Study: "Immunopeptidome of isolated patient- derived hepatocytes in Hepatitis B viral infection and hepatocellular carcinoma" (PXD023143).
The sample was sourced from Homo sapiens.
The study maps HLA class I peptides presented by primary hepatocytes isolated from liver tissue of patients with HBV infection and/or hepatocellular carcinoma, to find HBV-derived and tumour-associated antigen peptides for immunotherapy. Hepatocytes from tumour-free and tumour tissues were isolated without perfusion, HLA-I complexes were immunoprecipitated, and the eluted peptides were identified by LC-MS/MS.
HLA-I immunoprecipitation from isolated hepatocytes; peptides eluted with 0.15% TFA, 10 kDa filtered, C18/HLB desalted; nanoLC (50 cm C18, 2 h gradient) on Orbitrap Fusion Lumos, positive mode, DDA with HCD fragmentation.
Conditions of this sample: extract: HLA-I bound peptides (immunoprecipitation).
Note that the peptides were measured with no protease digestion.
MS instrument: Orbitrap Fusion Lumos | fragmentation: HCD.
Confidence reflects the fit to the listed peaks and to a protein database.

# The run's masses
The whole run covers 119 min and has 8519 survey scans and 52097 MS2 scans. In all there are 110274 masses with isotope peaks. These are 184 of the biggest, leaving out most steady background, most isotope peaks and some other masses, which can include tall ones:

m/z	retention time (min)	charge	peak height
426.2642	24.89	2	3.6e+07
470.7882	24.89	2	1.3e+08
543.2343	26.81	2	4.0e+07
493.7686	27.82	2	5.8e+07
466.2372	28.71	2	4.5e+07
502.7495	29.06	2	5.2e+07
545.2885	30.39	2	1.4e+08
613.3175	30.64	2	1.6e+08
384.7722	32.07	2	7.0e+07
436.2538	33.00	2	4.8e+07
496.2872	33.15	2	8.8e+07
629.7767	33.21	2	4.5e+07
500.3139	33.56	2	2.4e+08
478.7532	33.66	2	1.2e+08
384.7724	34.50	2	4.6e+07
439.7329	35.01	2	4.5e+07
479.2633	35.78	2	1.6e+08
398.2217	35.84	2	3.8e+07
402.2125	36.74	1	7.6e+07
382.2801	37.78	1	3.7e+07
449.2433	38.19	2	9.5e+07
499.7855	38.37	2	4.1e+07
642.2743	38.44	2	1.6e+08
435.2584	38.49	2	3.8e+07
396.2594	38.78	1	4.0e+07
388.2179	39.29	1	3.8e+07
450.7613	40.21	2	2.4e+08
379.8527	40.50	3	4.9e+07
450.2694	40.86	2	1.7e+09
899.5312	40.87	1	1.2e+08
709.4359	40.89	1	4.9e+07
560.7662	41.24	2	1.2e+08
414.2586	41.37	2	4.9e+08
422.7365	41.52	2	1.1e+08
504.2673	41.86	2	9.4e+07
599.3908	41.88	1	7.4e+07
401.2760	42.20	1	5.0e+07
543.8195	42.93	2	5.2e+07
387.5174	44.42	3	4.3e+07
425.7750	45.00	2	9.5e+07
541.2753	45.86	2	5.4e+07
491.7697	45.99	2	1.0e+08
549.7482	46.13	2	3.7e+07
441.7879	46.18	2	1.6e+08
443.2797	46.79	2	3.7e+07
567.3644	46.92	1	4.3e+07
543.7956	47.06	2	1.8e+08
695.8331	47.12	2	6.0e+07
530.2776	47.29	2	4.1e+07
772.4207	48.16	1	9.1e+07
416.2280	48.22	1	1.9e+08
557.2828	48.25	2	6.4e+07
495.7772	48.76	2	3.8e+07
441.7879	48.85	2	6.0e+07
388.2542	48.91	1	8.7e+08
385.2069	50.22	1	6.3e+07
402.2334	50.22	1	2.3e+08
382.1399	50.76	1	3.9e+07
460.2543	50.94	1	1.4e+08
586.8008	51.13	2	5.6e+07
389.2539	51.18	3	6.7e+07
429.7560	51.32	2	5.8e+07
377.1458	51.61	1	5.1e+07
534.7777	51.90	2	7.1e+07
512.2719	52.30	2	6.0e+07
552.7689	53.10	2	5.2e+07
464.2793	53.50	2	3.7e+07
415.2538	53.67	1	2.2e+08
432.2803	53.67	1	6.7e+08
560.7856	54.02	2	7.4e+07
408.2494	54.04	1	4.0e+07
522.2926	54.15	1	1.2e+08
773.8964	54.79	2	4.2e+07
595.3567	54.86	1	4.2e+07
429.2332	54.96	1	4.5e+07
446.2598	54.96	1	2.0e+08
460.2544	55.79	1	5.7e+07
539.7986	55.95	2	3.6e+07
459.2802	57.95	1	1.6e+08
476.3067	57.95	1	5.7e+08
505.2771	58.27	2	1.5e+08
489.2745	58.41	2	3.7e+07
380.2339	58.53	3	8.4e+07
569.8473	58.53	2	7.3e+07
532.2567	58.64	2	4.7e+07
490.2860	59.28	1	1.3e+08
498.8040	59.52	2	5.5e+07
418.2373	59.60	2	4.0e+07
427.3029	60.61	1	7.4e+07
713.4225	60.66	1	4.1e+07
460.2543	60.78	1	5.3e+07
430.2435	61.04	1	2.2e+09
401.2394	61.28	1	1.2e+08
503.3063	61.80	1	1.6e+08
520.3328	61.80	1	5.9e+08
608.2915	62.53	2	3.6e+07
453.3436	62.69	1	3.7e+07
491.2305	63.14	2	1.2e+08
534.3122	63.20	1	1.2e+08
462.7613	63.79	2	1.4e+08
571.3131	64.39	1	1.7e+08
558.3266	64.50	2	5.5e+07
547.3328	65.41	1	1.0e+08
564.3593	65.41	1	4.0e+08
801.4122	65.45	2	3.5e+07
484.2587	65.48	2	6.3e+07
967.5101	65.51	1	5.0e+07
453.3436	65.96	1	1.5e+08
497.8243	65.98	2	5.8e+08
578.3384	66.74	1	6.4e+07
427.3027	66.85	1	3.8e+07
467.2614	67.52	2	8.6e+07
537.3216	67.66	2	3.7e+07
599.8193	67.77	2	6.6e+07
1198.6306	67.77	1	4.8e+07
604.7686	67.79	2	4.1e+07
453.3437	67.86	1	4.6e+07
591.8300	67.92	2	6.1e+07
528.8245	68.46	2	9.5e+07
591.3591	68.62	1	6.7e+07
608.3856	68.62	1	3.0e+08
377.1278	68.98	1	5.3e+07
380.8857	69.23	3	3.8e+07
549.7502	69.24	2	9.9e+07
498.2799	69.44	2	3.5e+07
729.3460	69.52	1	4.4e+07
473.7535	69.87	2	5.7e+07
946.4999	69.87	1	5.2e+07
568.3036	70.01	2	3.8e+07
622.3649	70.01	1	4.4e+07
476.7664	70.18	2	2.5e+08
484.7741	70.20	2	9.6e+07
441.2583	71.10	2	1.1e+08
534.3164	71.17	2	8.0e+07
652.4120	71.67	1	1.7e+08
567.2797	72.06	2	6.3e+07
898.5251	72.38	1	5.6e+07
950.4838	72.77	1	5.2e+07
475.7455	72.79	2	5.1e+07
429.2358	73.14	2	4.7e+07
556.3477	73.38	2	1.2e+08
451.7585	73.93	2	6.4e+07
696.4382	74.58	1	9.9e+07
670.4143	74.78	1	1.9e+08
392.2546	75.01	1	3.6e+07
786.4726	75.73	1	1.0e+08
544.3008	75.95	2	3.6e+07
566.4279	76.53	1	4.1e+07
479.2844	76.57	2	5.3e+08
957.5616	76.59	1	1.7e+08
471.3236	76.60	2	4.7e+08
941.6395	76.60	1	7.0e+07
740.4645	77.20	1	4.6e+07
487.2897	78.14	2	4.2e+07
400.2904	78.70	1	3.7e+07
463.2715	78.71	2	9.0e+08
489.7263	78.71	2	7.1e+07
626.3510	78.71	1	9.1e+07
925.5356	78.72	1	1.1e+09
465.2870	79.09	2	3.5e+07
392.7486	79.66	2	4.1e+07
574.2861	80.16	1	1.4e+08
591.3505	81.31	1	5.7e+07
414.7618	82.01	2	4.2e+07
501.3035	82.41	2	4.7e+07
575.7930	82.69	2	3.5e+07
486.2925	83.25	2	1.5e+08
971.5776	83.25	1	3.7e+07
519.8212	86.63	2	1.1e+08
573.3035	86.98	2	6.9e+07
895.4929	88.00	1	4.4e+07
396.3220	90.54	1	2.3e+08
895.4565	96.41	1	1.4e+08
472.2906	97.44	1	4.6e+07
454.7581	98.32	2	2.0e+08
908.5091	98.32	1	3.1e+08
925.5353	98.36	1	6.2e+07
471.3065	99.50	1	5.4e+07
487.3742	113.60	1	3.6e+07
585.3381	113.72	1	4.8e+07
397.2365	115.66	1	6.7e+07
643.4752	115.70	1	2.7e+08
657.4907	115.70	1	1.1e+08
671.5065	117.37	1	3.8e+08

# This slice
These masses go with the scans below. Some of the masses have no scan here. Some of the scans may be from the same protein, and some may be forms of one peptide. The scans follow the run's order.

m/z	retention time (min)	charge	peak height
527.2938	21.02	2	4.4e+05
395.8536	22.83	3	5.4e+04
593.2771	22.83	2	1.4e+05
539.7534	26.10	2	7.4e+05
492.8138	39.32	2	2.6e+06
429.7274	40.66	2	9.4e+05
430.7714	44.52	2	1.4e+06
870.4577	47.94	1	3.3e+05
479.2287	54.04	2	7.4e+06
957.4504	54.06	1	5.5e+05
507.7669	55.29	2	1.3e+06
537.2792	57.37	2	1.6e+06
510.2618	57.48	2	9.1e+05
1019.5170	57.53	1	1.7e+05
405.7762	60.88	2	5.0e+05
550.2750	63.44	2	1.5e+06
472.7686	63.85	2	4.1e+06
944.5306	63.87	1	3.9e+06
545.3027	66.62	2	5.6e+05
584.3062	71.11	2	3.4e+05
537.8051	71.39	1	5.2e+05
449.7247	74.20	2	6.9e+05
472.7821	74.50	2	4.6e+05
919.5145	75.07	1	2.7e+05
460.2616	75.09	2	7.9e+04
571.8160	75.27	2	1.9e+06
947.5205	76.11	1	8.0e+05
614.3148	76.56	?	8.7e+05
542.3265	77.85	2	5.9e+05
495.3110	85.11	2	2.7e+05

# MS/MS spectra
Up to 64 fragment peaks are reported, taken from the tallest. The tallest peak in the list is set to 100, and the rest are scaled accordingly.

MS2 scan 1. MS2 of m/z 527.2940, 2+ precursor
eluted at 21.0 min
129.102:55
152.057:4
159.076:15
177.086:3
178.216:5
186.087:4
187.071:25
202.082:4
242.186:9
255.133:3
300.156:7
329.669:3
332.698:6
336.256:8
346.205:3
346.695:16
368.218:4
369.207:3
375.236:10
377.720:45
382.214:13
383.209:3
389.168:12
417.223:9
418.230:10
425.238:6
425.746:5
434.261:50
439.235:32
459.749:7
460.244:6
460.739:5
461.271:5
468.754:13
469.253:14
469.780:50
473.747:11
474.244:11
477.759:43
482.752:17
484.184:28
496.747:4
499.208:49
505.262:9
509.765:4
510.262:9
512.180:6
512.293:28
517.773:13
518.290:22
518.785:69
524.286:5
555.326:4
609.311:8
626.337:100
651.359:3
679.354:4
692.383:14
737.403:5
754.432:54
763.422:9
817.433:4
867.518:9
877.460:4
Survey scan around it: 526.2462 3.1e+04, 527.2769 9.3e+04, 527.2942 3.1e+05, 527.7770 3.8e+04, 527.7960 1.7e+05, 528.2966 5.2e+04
Match: DALKNHRTV
Confidence: high, 99%
Fragment assignments: 375.236 (y3 +RTV), 512.293 (y4 +H), 626.337 (y5 +N), 754.432 (y6 +K), 377.720 (y6 2+), 867.518 (y7 +L), 434.261 (y7 2+), 469.780 (y8 2+ +A), 187.071 (b2 +DA), 300.156 (b3 +L), 679.354 (b6 +KNH), 418.230 (b7 2+ +R), 468.754 (b8 2+ +T), 609.311 (y5-NH3), 737.403 (y6-NH3), 369.207 (y6-NH3 2+), 425.746 (y7-NH3 2+), 461.271 (y8-NH3 2+), 524.286 (b5-H2O), 459.749 (b8-H2O 2+), 460.244 (b8-NH3 2+), 159.076 (a2), 651.359 (a6), 518.290 (precursor-H2O 2+), 518.785 (precursor-NH3 2+), 242.186 (internal LK), 469.253 (b8 2+ 13C)
Likely also present: TPRLSHANSA (2+, m/z 527.28): 177.086 (y2), 555.326 (b5), 692.383 (b6), 763.422 (b7), 877.460 (b8)

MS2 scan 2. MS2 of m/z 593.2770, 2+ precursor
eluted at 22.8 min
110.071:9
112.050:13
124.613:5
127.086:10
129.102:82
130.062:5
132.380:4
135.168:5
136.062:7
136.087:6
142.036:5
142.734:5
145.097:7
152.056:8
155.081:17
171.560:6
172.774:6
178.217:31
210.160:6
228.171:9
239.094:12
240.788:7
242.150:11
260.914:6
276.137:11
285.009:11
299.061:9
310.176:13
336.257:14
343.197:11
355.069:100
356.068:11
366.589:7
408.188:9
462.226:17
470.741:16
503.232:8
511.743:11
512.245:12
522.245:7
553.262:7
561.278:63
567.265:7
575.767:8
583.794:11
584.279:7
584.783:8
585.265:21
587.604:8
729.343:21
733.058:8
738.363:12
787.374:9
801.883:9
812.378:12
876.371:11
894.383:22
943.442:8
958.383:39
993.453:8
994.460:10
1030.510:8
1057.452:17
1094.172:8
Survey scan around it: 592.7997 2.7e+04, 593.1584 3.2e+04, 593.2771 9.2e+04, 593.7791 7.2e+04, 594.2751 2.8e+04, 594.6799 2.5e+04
Match: KVDEEQM[Oxidation]KY
Confidence: high, 99%
Fragment assignments: 310.176 (y2 +KY), 585.265 (y4 +QM[Oxidation]), 958.383 (y7 +DEE), 1057.452 (y8 +V), 228.171 (b2 +KV), 343.197 (b3 +D), 729.343 (b6 +EEQ), 876.371 (b7 +M[Oxidation]), 894.383 (y7-CH4SO), 993.453 (y8-CH4SO), 210.160 (b2-H2O), 812.378 (b7-CH4SO), 561.278 (precursor-CH4SO 2+)

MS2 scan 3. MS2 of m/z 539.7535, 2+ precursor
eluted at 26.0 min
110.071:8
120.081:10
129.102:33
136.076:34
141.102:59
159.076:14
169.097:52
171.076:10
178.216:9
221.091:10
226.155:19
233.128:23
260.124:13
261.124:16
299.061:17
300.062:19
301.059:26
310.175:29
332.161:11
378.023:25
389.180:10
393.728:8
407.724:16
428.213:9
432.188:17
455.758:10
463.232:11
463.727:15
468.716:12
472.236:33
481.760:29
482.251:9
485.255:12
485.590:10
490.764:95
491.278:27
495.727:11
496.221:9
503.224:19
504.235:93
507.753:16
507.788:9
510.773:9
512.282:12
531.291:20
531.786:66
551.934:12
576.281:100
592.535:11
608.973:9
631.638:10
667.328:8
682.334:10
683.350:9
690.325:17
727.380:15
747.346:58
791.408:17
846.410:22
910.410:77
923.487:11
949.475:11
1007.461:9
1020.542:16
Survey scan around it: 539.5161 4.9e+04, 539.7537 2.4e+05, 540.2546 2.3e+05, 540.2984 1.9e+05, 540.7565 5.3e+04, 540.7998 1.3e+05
Match: APYGNPKNM[Oxidation]A
Confidence: high, 99%
Fragment assignments: 576.281 (y5), 690.325 (y6 +N), 747.346 (y7 +G), 910.410 (y8 +Y), 1007.461 (y9 +P), 504.235 (y9 2+), 169.097 (b2 +AP), 332.161 (b3 +Y), 389.180 (b4 +G), 503.224 (b5 +N), 512.282 (y5-CH4SO), 683.350 (y7-CH4SO), 846.410 (y8-CH4SO), 472.236 (y9-CH4SO 2+), 495.727 (y9-NH3 2+), 141.102 (a2), 507.753 (precursor-CH4SO 2+), 432.188 (internal PYGN), 136.076 (Y immonium)

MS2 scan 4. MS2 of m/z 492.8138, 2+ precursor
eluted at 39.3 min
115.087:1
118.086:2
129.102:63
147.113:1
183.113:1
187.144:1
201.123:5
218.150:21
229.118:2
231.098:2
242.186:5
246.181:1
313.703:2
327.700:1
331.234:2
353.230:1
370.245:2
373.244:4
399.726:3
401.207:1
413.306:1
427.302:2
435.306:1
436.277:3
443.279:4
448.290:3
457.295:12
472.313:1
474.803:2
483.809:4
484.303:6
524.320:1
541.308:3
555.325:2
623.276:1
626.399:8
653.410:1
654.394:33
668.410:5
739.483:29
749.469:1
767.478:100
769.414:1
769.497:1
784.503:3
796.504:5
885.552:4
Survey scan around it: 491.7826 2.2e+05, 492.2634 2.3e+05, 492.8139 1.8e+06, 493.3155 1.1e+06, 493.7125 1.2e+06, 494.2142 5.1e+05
Match: VPRTSLLKA
Confidence: high, 99%
Fragment assignments: 218.150 (y2 +KA), 331.234 (y3 +L), 885.552 (y8), 443.279 (y8 2+), 353.230 (b3 +VPR), 541.308 (b5 +TS), 654.394 (b6 +L), 327.700 (b6 2+), 767.478 (b7 +L), 448.290 (b8 2+ +K), 201.123 (y2-NH3), 749.469 (b7-H2O), 626.399 (a6), 739.483 (a7), 483.809 (precursor-H2O 2+), 484.303 (precursor-NH3 2+), 242.186 (internal LK), 555.325 (internal PRTSL), 668.410 (internal PRTSLL)

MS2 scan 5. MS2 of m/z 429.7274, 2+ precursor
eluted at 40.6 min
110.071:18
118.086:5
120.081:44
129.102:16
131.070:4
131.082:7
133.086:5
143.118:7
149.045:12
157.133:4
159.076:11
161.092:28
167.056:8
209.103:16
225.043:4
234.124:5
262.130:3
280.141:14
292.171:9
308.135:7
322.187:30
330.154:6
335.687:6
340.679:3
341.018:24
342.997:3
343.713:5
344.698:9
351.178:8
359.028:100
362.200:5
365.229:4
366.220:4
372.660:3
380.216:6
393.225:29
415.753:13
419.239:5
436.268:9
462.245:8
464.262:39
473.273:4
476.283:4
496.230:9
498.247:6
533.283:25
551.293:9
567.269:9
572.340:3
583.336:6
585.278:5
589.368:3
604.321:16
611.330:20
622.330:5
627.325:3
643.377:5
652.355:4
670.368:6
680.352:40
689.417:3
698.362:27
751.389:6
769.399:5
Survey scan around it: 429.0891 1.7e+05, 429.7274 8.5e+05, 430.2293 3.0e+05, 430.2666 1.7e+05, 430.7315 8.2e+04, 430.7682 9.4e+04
Match: LAHAAFSAA
Confidence: high, 99%
Fragment assignments: 161.092 (y2 +AA), 322.187 (b3 +LAH), 393.225 (b4 +A), 464.262 (b5 +A), 611.330 (b6 +F), 698.362 (b7 +S), 769.399 (b8 +A), 680.352 (b7-H2O), 340.679 (b7-H2O 2+), 751.389 (b8-H2O), 157.133 (a2), 365.229 (a4), 436.268 (a5), 583.336 (a6), 670.368 (a7), 280.141 (internal AHA), 351.178 (internal AHAA), 110.071 (H immonium), 120.081 (F immonium)

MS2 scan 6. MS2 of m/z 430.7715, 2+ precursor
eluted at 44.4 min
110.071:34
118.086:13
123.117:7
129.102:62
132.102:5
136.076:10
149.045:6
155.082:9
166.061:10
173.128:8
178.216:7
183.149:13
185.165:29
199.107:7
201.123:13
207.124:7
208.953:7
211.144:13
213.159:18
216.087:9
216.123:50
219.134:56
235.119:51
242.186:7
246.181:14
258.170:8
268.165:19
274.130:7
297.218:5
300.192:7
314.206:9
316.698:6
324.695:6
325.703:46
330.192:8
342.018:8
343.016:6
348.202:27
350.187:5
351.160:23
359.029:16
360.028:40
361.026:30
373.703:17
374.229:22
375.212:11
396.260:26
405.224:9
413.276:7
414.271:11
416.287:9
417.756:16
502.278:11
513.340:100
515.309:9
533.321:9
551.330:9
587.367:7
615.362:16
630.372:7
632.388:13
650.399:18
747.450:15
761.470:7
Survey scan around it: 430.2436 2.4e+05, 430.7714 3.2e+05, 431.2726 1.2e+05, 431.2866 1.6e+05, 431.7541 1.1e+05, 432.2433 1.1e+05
Match: LPHPGLKV
Confidence: high, 99%
Fragment assignments: 118.086 (y1 +V), 246.181 (y2 +K), 416.287 (y4 +GL), 513.340 (y5 +P), 650.399 (y6 +H), 325.703 (y6 2+), 747.450 (y7 +P), 374.229 (y7 2+), 211.144 (b2 +LP), 348.202 (b3 +H), 502.278 (b5 +PG), 615.362 (b6 +L), 330.192 (b3-H2O), 183.149 (a2), 587.367 (a6), 268.165 (internal PGL), 396.260 (internal PGLK), 405.224 (internal HPGL), 630.372 (internal PHPGLK), 110.071 (H immonium)

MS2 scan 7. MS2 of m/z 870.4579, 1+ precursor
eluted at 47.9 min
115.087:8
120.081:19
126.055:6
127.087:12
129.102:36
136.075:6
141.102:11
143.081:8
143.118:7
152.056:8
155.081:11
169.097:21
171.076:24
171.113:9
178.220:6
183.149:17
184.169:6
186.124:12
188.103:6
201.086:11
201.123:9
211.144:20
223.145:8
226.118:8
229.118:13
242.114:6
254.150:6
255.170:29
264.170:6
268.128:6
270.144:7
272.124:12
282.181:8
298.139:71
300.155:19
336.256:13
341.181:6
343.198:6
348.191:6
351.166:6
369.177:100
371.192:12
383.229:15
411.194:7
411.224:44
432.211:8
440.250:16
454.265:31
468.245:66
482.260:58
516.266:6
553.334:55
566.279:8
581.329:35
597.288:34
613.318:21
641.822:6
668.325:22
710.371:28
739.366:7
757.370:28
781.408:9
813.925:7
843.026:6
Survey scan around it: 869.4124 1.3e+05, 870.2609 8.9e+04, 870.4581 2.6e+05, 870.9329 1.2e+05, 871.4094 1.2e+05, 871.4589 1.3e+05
Match: LPAEAVEAA
Confidence: high, 99%
Fragment assignments: 757.370 (y8), 211.144 (b2 +LP), 282.181 (b3 +A), 411.224 (b4 +E), 482.260 (b5 +A), 581.329 (b6 +V), 710.371 (b7 +E), 781.408 (b8 +A), 143.081 (y2-H2O), 272.124 (y3-H2O), 371.192 (y4-H2O), 739.366 (y8-H2O), 183.149 (a2), 383.229 (a4), 454.265 (a5), 553.334 (a6), 298.139 (internal PAE), 300.155 (internal EAV), 369.177 (internal PAEA), 468.245 (internal PAEAV), 597.288 (internal PAEAVE)

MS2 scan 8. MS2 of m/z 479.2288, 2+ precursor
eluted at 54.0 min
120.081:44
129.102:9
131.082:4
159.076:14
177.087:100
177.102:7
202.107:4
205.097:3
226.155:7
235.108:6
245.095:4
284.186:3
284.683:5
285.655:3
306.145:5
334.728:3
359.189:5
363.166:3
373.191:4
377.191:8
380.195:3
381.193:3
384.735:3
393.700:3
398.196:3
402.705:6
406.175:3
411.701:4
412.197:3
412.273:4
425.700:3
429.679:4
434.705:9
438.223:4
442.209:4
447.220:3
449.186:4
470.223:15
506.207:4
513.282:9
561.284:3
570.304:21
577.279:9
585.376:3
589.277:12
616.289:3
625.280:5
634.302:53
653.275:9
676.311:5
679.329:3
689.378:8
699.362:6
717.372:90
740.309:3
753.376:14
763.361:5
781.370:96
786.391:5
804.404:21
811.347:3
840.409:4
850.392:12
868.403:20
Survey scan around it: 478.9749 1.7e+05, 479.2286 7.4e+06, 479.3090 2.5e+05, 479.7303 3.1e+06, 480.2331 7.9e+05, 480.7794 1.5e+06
Match: KPM[Oxidation]GFGFSA
Confidence: high, 99%
Fragment assignments: 177.087 (y2 +SA), 226.155 (b2 +KP), 373.191 (b3 +M[Oxidation]), 577.279 (b5 +GF), 634.302 (b6 +G), 781.370 (b7 +F), 868.403 (b8 +S), 434.705 (b8 2+), 159.076 (y2-H2O), 306.145 (y3-H2O), 363.166 (y4-H2O), 811.347 (y8-H2O), 412.197 (b4-H2O), 513.282 (b5-CH4SO), 570.304 (b6-CH4SO), 616.289 (b6-H2O), 717.372 (b7-CH4SO), 763.361 (b7-H2O), 804.404 (b8-CH4SO), 850.392 (b8-H2O), 425.700 (b8-H2O 2+), 753.376 (a7), 840.409 (a8), 470.223 (precursor-H2O 2+), 177.102 (internal GF-CO), 205.097 (internal GF), 235.108 (internal FS), 245.095 (internal PM[Oxidation]), 449.186 (internal PM[Oxidation]GF), 506.207 (internal PM[Oxidation]GFG), 653.275 (internal PM[Oxidation]GFGF), 120.081 (F immonium)

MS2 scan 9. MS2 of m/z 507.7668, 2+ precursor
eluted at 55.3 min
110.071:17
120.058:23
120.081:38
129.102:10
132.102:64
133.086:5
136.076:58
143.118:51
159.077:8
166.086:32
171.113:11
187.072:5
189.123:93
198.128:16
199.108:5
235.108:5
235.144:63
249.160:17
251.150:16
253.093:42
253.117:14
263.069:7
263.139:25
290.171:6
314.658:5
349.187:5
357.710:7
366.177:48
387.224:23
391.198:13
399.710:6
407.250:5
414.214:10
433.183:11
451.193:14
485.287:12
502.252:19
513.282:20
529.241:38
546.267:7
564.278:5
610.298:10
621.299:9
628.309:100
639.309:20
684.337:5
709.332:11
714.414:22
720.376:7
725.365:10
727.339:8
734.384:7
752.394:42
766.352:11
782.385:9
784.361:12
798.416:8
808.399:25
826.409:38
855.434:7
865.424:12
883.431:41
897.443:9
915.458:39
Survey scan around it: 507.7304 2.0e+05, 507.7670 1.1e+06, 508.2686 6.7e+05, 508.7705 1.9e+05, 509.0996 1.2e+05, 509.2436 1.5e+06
Match: VYIHDPTGL
Confidence: high, 99%
Fragment assignments: 132.102 (y1 +L), 189.123 (y2 +G), 290.171 (y3 +T), 387.224 (y4 +P), 502.252 (y5 +D), 639.309 (y6 +H), 752.394 (y7 +I), 915.458 (y8 +Y), 263.139 (b2 +VY), 513.282 (b4 +IH), 628.309 (b5 +D), 314.658 (b5 2+), 725.365 (b6 +P), 826.409 (b7 +T), 883.431 (b8 +G), 171.113 (y2-H2O), 621.299 (y6-H2O), 734.384 (y7-H2O), 897.443 (y8-H2O), 610.298 (b5-H2O), 808.399 (b7-H2O), 865.424 (b8-H2O), 235.144 (a2), 485.287 (a4), 798.416 (a7), 855.434 (a8), 159.077 (internal TG), 199.108 (internal PT), 251.150 (internal IH), 253.093 (internal HD), 366.177 (internal IHD), 414.214 (internal YIH), 451.193 (internal HDPT), 529.241 (internal YIHD), 110.071 (H immonium), 136.076 (Y immonium)

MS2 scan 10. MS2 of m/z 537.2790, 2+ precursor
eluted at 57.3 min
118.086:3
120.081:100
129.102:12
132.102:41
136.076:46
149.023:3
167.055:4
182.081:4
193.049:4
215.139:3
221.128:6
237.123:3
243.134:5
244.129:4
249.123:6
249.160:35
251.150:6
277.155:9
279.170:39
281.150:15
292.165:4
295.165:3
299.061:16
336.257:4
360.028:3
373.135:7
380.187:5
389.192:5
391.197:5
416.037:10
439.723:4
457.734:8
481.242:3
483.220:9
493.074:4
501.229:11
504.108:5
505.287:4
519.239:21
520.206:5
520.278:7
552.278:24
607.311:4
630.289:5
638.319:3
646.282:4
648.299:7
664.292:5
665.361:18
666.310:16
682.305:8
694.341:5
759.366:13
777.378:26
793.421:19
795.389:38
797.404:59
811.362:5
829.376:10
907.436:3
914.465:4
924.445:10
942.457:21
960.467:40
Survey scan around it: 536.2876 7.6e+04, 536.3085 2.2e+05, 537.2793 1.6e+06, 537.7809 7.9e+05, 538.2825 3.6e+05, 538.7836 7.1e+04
Match: IYKDSSTFL
Confidence: high, 99%
Fragment assignments: 132.102 (y1 +L), 279.170 (y2 +F), 797.404 (y7), 960.467 (y8 +Y), 277.155 (b2 +IY), 520.278 (b4 +KD), 607.311 (b5 +S), 694.341 (b6 +S), 795.389 (b7 +T), 942.457 (b8 +F), 777.378 (b7-H2O), 389.192 (b7-H2O 2+), 924.445 (b8-H2O), 249.160 (a2), 914.465 (a8), 221.128 (internal TF-CO), 244.129 (internal KD), 249.123 (internal TF), 292.165 (internal YK), 120.081 (F immonium), 136.076 (Y immonium)

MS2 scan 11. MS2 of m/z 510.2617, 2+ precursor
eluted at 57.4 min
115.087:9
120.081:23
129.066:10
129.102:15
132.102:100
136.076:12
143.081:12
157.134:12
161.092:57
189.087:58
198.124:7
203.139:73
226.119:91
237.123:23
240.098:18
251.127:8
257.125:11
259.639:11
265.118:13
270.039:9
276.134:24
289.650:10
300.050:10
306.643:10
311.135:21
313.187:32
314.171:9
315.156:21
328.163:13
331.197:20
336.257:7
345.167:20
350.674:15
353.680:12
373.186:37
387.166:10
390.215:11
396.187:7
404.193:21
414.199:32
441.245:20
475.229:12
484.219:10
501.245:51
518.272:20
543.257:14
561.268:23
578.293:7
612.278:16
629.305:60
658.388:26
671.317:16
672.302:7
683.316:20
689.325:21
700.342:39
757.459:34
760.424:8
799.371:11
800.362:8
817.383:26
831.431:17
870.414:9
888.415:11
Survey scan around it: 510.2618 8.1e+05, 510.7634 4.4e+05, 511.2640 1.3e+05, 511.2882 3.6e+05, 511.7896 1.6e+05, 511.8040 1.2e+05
Match: TSPQFQQAL
Confidence: high, 99%
Fragment assignments: 132.102 (y1 +L), 203.139 (y2 +A), 331.197 (y3 +Q), 831.431 (y7), 189.087 (b2 +TS), 414.199 (b4 +PQ), 561.268 (b5 +F), 689.325 (b6 +Q), 817.383 (b7 +Q), 888.415 (b8 +A), 313.187 (y3-H2O), 314.171 (y3-NH3), 441.245 (y4-H2O), 396.187 (b4-H2O), 543.257 (b5-H2O), 671.317 (b6-H2O), 672.302 (b6-NH3), 799.371 (b7-H2O), 800.362 (b7-NH3), 870.414 (b8-H2O), 161.092 (a2), 328.163 (internal QQA), 373.186 (internal PQF), 404.193 (internal QFQ), 475.229 (internal FQQA), 501.245 (internal PQFQ), 629.305 (internal PQFQQ), 700.342 (internal PQFQQA), 120.081 (F immonium)

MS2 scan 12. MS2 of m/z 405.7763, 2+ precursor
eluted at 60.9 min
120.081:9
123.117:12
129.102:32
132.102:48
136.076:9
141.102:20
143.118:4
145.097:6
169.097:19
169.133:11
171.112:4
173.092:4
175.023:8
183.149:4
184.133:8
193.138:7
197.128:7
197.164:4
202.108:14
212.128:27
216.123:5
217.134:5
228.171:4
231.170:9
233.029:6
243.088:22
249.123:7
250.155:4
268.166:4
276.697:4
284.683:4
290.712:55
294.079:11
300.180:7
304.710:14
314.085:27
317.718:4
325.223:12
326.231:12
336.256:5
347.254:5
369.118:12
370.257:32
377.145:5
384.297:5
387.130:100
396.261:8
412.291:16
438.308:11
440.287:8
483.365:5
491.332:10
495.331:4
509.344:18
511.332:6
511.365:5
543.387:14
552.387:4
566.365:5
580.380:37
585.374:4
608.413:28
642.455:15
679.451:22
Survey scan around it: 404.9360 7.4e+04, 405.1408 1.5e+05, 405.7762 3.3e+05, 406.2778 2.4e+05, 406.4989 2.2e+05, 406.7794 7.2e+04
Match: APVKIAVI
Confidence: high, 99%
Fragment assignments: 132.102 (y1 +I), 231.170 (y2 +V), 543.387 (y5 +KIA), 642.455 (y6 +V), 370.257 (y7 2+ +P), 169.097 (b2 +AP), 268.166 (b3 +V), 396.261 (b4 +K), 509.344 (b5 +I), 580.380 (b6 +A), 679.451 (b7 +V), 250.155 (b3-H2O), 491.332 (b5-H2O), 141.102 (a2), 552.387 (a6), 325.223 (internal PVK), 412.291 (internal VKIA), 438.308 (internal PVKI), 608.413 (internal PVKIAV)

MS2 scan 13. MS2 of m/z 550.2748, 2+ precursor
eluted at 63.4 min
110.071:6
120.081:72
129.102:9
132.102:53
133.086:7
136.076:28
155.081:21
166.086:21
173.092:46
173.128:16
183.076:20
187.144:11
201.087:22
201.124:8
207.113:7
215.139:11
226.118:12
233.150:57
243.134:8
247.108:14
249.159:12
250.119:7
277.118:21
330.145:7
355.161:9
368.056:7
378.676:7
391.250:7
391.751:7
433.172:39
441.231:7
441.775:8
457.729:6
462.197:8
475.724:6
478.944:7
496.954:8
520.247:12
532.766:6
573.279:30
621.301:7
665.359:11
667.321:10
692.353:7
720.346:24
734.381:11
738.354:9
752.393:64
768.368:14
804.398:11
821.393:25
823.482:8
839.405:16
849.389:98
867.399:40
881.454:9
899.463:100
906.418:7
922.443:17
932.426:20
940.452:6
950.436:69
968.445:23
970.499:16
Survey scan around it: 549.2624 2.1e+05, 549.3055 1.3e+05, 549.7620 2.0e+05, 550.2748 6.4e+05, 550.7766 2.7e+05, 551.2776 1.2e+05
Match: EAFSRFETI
Confidence: high, 99%
Fragment assignments: 132.102 (y1 +I), 233.150 (y2 +T), 665.359 (y5 +RFE), 752.393 (y6 +S), 899.463 (y7 +F), 970.499 (y8 +A), 201.087 (b2 +EA), 738.354 (b6), 867.399 (b7 +E), 968.445 (b8 +T), 215.139 (y2-H2O), 734.381 (y6-H2O), 881.454 (y7-H2O), 441.231 (y7-H2O 2+), 183.076 (b2-H2O), 330.145 (b3-H2O), 573.279 (b5-H2O), 720.346 (b6-H2O), 849.389 (b7-H2O), 950.436 (b8-H2O), 475.724 (b8-H2O 2+), 173.092 (a2), 839.405 (a7), 940.452 (a8), 277.118 (internal FE), 120.081 (F immonium)

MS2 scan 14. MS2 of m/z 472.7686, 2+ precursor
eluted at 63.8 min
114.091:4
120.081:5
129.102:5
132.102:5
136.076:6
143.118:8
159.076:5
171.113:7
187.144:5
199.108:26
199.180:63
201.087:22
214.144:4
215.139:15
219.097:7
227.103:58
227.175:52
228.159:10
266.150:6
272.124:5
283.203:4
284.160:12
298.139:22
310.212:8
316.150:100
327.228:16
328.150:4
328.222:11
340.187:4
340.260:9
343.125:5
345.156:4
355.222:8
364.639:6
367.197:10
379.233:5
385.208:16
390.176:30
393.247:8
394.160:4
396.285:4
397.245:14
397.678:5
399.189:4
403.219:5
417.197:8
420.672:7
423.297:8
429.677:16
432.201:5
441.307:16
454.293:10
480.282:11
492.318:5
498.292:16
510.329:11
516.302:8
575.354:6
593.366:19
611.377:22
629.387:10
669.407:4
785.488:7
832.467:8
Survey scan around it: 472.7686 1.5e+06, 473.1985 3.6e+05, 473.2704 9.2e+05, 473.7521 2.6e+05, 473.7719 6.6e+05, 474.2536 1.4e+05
Match: LLLTSTPEA
Confidence: high, 99%
Fragment assignments: 219.097 (y2 +EA), 316.150 (y3 +P), 417.197 (y4 +T), 227.175 (b2 +LL), 340.260 (b3 +L), 441.307 (b4 +T), 629.387 (b6 +ST), 201.087 (y2-H2O), 298.139 (y3-H2O), 399.189 (y4-H2O), 423.297 (b4-H2O), 510.329 (b5-H2O), 611.377 (b6-H2O), 199.180 (a2), 171.113 (internal TP-CO), 187.144 (internal LT-CO), 199.108 (internal TP), 215.139 (internal LT), 227.103 (internal PE), 310.212 (internal LLT-H2O), 328.150 (internal TPE), 328.222 (internal LLT), 403.219 (internal LTST)

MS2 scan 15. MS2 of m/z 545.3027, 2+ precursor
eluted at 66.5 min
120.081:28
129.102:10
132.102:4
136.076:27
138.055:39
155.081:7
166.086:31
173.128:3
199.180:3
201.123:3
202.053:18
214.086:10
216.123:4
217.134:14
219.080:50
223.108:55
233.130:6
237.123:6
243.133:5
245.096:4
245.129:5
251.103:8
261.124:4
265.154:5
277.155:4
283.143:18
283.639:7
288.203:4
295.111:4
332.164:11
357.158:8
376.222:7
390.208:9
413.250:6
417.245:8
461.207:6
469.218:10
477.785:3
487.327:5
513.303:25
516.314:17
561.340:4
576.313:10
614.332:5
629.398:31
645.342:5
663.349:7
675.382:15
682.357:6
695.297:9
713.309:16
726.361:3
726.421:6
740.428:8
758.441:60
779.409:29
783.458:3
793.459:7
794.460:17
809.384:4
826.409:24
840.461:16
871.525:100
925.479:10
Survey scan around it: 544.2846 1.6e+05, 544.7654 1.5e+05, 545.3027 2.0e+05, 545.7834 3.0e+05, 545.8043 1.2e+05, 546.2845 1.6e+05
Match: AM[Oxidation]IELVERL
Confidence: high, 99%
Fragment assignments: 132.102 (y1 +L), 288.203 (y2 +R), 417.245 (y3 +E), 516.314 (y4 +V), 629.398 (y5 +L), 758.441 (y6 +E), 871.525 (y7 +I), 219.080 (b2 +AM[Oxidation]), 332.164 (b3 +I), 461.207 (b4 +E), 740.428 (y6-H2O), 155.081 (b2-CH4SO), 513.303 (precursor-CH4SO 2+)
Likely also present: SYNGKLYVF (2+, m/z 545.78): 166.086 (y1), 251.103 (b2), 265.154 (y2), 663.349 (b6), 726.421 (y6), 826.409 (b7), 840.461 (y7), 925.479 (b8)

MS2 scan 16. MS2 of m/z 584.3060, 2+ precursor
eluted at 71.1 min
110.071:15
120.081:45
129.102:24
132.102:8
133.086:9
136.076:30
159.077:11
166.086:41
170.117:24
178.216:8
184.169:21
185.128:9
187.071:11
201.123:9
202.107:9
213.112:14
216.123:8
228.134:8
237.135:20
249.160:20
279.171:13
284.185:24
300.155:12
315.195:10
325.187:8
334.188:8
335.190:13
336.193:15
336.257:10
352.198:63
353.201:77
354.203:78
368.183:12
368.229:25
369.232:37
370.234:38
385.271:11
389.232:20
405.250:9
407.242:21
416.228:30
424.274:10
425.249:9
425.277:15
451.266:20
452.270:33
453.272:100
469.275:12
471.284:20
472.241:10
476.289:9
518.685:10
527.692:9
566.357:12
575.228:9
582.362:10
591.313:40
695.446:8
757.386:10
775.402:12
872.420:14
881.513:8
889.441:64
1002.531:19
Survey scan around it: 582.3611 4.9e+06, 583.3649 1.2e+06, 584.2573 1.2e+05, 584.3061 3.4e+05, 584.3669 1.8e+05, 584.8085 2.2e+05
Match: KYLADPSNLF
Confidence: high, 99%
Fragment assignments: 166.086 (y1 +F), 279.171 (y2 +L), 405.250 (b3 +KYL), 476.289 (b4 +A), 591.313 (b5 +D), 775.402 (b7 +PS), 889.441 (b8 +N), 1002.531 (b9 +L), 757.386 (b7-H2O), 872.420 (b8-NH3), 300.155 (internal LAD), 120.081 (F immonium), 136.076 (Y immonium)

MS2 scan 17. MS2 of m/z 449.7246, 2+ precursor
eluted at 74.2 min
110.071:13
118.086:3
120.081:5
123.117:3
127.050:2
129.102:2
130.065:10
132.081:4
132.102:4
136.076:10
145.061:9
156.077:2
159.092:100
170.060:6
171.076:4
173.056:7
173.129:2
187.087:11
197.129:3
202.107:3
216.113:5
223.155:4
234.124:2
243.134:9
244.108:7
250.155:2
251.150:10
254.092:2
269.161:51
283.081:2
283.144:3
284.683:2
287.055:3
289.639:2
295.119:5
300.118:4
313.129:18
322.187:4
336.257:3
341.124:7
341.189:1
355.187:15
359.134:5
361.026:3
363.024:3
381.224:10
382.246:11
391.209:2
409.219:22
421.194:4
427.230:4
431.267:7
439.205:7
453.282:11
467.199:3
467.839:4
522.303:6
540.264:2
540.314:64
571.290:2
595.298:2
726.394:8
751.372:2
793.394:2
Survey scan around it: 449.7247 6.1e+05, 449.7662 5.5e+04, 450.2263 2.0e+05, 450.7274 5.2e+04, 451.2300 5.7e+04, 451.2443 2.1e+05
Match: DGWSALHI
Confidence: high, 99%
Fragment assignments: 132.102 (y1 +I), 269.161 (y2 +H), 382.246 (y3 +L), 453.282 (y4 +A), 540.314 (y5 +S), 726.394 (y6 +W), 173.056 (b2 +DG), 359.134 (b3 +W), 251.150 (y2-H2O), 522.303 (y5-H2O), 341.124 (b3-H2O), 145.061 (a2), 216.113 (internal GW-CO), 244.108 (internal GW), 322.187 (internal ALH), 409.219 (internal SALH), 110.071 (H immonium), 159.092 (W immonium)

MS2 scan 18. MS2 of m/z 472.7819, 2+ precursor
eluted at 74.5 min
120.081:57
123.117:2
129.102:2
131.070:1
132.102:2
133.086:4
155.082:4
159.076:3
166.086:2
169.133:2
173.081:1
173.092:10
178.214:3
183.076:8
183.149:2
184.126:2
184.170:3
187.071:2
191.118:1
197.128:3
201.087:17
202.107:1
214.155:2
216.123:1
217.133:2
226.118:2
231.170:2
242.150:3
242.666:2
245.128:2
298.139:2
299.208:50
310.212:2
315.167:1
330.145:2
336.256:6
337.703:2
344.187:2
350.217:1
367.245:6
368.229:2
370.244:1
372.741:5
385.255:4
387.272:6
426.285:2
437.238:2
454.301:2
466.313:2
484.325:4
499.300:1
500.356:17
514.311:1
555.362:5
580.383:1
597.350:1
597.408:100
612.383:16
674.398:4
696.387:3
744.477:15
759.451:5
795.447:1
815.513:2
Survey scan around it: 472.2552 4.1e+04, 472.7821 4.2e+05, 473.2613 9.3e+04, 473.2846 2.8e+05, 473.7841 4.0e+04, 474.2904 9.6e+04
Match: EAFPLRVI
Confidence: high, 99%
Fragment assignments: 132.102 (y1 +I), 231.170 (y2 +V), 387.272 (y3 +R), 500.356 (y4 +L), 597.408 (y5 +P), 299.208 (y5 2+), 744.477 (y6 +F), 372.741 (y6 2+), 815.513 (y7 +A), 201.087 (b2 +EA), 370.244 (y3-NH3), 580.383 (y5-NH3), 183.076 (b2-H2O), 330.145 (b3-H2O), 696.387 (b6-H2O), 795.447 (b7-H2O), 173.092 (a2), 217.133 (internal FP-CO), 245.128 (internal FP), 367.245 (internal PLR), 466.313 (internal PLRV), 514.311 (internal FPLR), 120.081 (F immonium)
Likely also present: DAFGGLPRL (2+, m/z 473.26): 187.071 (b2), 385.255 (y3), 555.362 (y5), 612.383 (y6), 759.451 (y7)

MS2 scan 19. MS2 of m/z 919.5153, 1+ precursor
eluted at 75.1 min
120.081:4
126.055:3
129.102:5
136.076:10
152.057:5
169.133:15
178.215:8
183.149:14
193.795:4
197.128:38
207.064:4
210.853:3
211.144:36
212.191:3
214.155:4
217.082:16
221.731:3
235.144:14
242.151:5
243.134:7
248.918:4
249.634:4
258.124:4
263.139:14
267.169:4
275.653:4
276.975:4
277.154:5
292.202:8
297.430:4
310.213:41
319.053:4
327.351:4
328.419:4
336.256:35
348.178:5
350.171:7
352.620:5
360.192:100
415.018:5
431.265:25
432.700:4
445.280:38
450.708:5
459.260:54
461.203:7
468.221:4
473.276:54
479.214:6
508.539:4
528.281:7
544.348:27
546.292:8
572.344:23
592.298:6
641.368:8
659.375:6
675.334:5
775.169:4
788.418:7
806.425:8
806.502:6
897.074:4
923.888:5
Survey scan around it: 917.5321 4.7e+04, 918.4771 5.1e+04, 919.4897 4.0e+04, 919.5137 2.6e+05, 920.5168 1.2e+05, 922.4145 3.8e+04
Match: IPVYVSEI
Confidence: fairly high, 95%
Fragment assignments: 348.178 (y3 +SEI), 806.425 (y7), 211.144 (b2 +IP), 310.213 (b3 +V), 473.276 (b4 +Y), 572.344 (b5 +V), 659.375 (b6 +S), 788.418 (b7 +E), 243.134 (y2-H2O), 592.298 (y5-H2O), 641.368 (b6-H2O), 183.149 (a2), 445.280 (a4), 544.348 (a5), 350.171 (internal YVS), 360.192 (internal PVY), 459.260 (internal PVYV), 479.214 (internal YVSE), 546.292 (internal PVYVS), 675.334 (internal PVYVSE), 136.076 (Y immonium)

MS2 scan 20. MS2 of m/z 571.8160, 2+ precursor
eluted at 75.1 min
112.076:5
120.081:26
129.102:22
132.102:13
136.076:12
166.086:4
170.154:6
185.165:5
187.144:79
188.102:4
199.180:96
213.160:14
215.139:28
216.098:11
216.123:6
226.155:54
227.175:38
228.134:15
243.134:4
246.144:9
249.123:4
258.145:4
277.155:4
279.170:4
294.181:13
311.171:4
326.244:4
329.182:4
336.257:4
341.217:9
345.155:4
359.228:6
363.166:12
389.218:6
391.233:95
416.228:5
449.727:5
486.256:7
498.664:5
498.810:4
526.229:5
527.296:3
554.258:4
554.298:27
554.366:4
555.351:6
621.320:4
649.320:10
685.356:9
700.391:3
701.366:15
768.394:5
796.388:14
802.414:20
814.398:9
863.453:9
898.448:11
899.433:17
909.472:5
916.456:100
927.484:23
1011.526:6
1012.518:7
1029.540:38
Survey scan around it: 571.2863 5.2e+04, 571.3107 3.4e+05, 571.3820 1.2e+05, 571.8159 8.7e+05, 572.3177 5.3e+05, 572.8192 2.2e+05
Match: ILNTFYPKF
Confidence: high, 99%
Fragment assignments: 166.086 (y1 +F), 294.181 (y2 +K), 391.233 (y3 +P), 554.298 (y4 +Y), 701.366 (y5 +F), 802.414 (y6 +T), 916.456 (y7 +N), 1029.540 (y8 +L), 227.175 (b2 +IL), 341.217 (b3 +N), 277.155 (y2-NH3), 898.448 (y7-H2O), 899.433 (y7-NH3), 449.727 (y7-H2O 2+), 1011.526 (y8-H2O), 1012.518 (y8-NH3), 199.180 (a2), 188.102 (internal NT-CO), 216.098 (internal NT), 226.155 (internal PK), 228.134 (internal LN), 249.123 (internal TF), 311.171 (internal LNT-H2O), 329.182 (internal LNT), 345.155 (internal NTF-H2O), 363.166 (internal NTF), 389.218 (internal YPK), 526.229 (internal NTFY), 120.081 (F immonium), 136.076 (Y immonium)

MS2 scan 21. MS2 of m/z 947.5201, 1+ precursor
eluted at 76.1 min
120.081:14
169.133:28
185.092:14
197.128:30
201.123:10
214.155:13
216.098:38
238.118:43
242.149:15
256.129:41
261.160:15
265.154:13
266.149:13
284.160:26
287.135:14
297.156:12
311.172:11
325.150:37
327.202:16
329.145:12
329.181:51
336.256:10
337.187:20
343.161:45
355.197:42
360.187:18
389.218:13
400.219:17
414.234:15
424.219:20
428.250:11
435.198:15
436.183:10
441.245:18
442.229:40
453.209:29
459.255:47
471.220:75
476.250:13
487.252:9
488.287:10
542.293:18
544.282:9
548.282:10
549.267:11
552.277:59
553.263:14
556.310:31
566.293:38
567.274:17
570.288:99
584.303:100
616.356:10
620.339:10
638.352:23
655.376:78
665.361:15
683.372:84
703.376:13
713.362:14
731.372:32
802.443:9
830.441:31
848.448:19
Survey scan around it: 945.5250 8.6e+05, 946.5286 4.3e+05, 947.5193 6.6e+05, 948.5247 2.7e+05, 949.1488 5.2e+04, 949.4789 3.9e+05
Match: VPSASQLFV
Confidence: high, 99%
Fragment assignments: 265.154 (y2 +FV), 848.448 (y8), 197.128 (b2 +VP), 284.160 (b3 +S), 355.197 (b4 +A), 442.229 (b5 +S), 570.288 (b6 +Q), 683.372 (b7 +L), 830.441 (b8 +F), 488.287 (y4-H2O), 337.187 (b4-H2O), 424.219 (b5-H2O), 552.277 (b6-H2O), 553.263 (b6-NH3), 665.361 (b7-H2O), 169.133 (a2), 327.202 (a4), 414.234 (a5), 542.293 (a6), 655.376 (a7), 802.443 (a8), 238.118 (internal PSA-H2O), 256.129 (internal PSA), 287.135 (internal ASQ), 311.172 (internal SQL-H2O), 329.181 (internal SQL), 343.161 (internal PSAS), 389.218 (internal QLF), 400.219 (internal ASQL), 471.220 (internal PSASQ), 476.250 (internal SQLF), 584.303 (internal PSASQL), 120.081 (F immonium)

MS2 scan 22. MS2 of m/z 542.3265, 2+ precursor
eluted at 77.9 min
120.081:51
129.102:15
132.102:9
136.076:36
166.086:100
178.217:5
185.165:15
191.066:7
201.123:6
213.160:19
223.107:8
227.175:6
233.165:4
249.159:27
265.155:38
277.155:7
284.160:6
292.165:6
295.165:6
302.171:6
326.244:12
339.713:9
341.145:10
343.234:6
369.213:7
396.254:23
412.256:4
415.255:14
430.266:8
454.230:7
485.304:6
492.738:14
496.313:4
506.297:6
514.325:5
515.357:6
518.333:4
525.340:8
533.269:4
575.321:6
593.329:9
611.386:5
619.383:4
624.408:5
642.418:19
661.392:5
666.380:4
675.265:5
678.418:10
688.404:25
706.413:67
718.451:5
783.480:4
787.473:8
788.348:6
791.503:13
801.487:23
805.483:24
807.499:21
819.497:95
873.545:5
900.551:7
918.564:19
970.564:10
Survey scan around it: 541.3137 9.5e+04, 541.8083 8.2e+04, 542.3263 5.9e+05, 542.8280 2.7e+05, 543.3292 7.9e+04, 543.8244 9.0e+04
Match: IYKTSILVF
Confidence: high, 99%
Fragment assignments: 166.086 (y1 +F), 265.155 (y2 +V), 807.499 (y7), 970.564 (y8 +Y), 277.155 (b2 +IY), 506.297 (b4 +KT), 593.329 (b5 +S), 706.413 (b6 +I), 819.497 (b7 +L), 918.564 (b8 +V), 661.392 (y6-H2O), 575.321 (b5-H2O), 688.404 (b6-H2O), 801.487 (b7-H2O), 900.551 (b8-H2O), 249.159 (a2), 678.418 (a6), 791.503 (a7), 185.165 (internal LV-CO), 201.123 (internal SI), 213.160 (internal LV), 227.175 (internal IL), 284.160 (internal TSI-H2O), 292.165 (internal YK), 302.171 (internal TSI), 326.244 (internal ILV), 415.255 (internal TSIL), 430.266 (internal KTSI), 120.081 (F immonium), 136.076 (Y immonium)

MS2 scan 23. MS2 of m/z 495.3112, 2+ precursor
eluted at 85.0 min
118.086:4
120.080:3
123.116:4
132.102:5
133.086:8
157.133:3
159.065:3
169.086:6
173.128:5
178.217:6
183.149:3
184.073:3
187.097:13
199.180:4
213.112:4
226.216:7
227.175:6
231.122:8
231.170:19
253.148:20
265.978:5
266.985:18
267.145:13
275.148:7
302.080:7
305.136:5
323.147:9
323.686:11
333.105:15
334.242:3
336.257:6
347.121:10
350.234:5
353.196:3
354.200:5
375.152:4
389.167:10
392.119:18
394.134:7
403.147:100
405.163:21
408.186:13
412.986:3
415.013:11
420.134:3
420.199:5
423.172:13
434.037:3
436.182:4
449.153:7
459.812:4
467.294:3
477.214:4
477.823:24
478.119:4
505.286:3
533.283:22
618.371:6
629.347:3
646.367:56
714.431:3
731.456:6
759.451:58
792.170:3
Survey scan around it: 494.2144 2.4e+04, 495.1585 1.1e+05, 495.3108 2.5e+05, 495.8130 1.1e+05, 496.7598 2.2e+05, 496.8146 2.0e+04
Match: HANPILLLV
Confidence: high, 99%
Fragment assignments: 118.086 (y1 +V), 231.170 (y2 +L), 323.147 (b3 +HAN), 420.199 (b4 +P), 533.283 (b5 +I), 267.145 (b5 2+), 646.367 (b6 +L), 323.686 (b6 2+), 759.451 (b7 +L), 305.136 (b3-H2O), 629.347 (b6-NH3), 505.286 (a5), 618.371 (a6), 731.456 (a7)

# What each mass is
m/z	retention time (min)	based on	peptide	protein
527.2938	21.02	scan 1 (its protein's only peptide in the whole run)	DALKNHRTV	DYNC2H1 (rests on one peptide)
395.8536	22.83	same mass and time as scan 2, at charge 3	KVDEEQM[Oxidation]KY	XRCC5
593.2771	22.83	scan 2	KVDEEQM[Oxidation]KY	XRCC5
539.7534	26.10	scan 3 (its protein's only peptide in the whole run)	APYGNPKNM[Oxidation]A	FAM168A (rests on one peptide)
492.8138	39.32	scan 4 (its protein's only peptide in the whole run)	VPRTSLLKA	RASIP1 (rests on one peptide)
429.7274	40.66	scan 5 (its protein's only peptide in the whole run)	LAHAAFSAA	MMGT1 (rests on one peptide)
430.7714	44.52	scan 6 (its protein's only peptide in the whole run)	LPHPGLKV	ATL2 (or a close relative) (rests on one peptide)
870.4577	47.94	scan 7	LPAEAVEAA	ADRM1
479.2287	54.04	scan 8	KPM[Oxidation]GFGFSA	STAB1
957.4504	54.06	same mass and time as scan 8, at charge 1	KPM[Oxidation]GFGFSA	STAB1
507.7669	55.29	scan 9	VYIHDPTGL	STAB1
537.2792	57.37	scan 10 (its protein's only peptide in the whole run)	IYKDSSTFL	METTL14 (rests on one peptide)
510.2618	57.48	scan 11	TSPQFQQAL	ADRM1
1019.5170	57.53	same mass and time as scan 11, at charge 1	TSPQFQQAL	ADRM1
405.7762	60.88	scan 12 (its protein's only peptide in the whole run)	APVKIAVI	DHX29 (rests on one peptide)
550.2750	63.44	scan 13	EAFSRFETI	STAB1
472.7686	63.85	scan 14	LLLTSTPEA	LBP
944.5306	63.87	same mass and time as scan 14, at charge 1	LLLTSTPEA	LBP
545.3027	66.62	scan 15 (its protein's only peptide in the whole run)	AM[Oxidation]IELVERL	TRIM44 (rests on one peptide)
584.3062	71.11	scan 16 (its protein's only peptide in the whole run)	KYLADPSNLF	MEMO1 (rests on one peptide)
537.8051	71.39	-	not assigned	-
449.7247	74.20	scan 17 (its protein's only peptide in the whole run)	DGWSALHI	NRARP (rests on one peptide)
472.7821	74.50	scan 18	EAFPLRVI	MAN2A2
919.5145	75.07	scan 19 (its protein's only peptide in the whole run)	IPVYVSEI	SLC2A6 (rests on one peptide)
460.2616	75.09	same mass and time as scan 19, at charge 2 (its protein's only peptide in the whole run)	IPVYVSEI	SLC2A6 (rests on one peptide)
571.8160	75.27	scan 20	ILNTFYPKF	LBP
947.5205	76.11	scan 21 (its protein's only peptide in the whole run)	VPSASQLFV	SHKBP1 (rests on one peptide)
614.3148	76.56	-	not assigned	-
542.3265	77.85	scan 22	IYKTSILVF	RIOK1
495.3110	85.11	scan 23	HANPILLLV	PIEZO2

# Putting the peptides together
- Scans 7 and 11: 2 peptides of Proteasomal ubiquitin receptor ADRM1 (ADRM1, Q16186). These scans cover residues 332-340 and 361-369 of its 407 residues.
- Scans 8, 9 and 13: 3 peptides of Stabilin-1 (STAB1, Q9NY15). These scans cover residues 517-525, 692-700 and 2504-2512 of its 2570 residues.
- Scans 14 and 20: 2 peptides of Lipopolysaccharide-binding protein (LBP, P18428). These scans cover residues 15-23 and 432-440 of its 481 residues.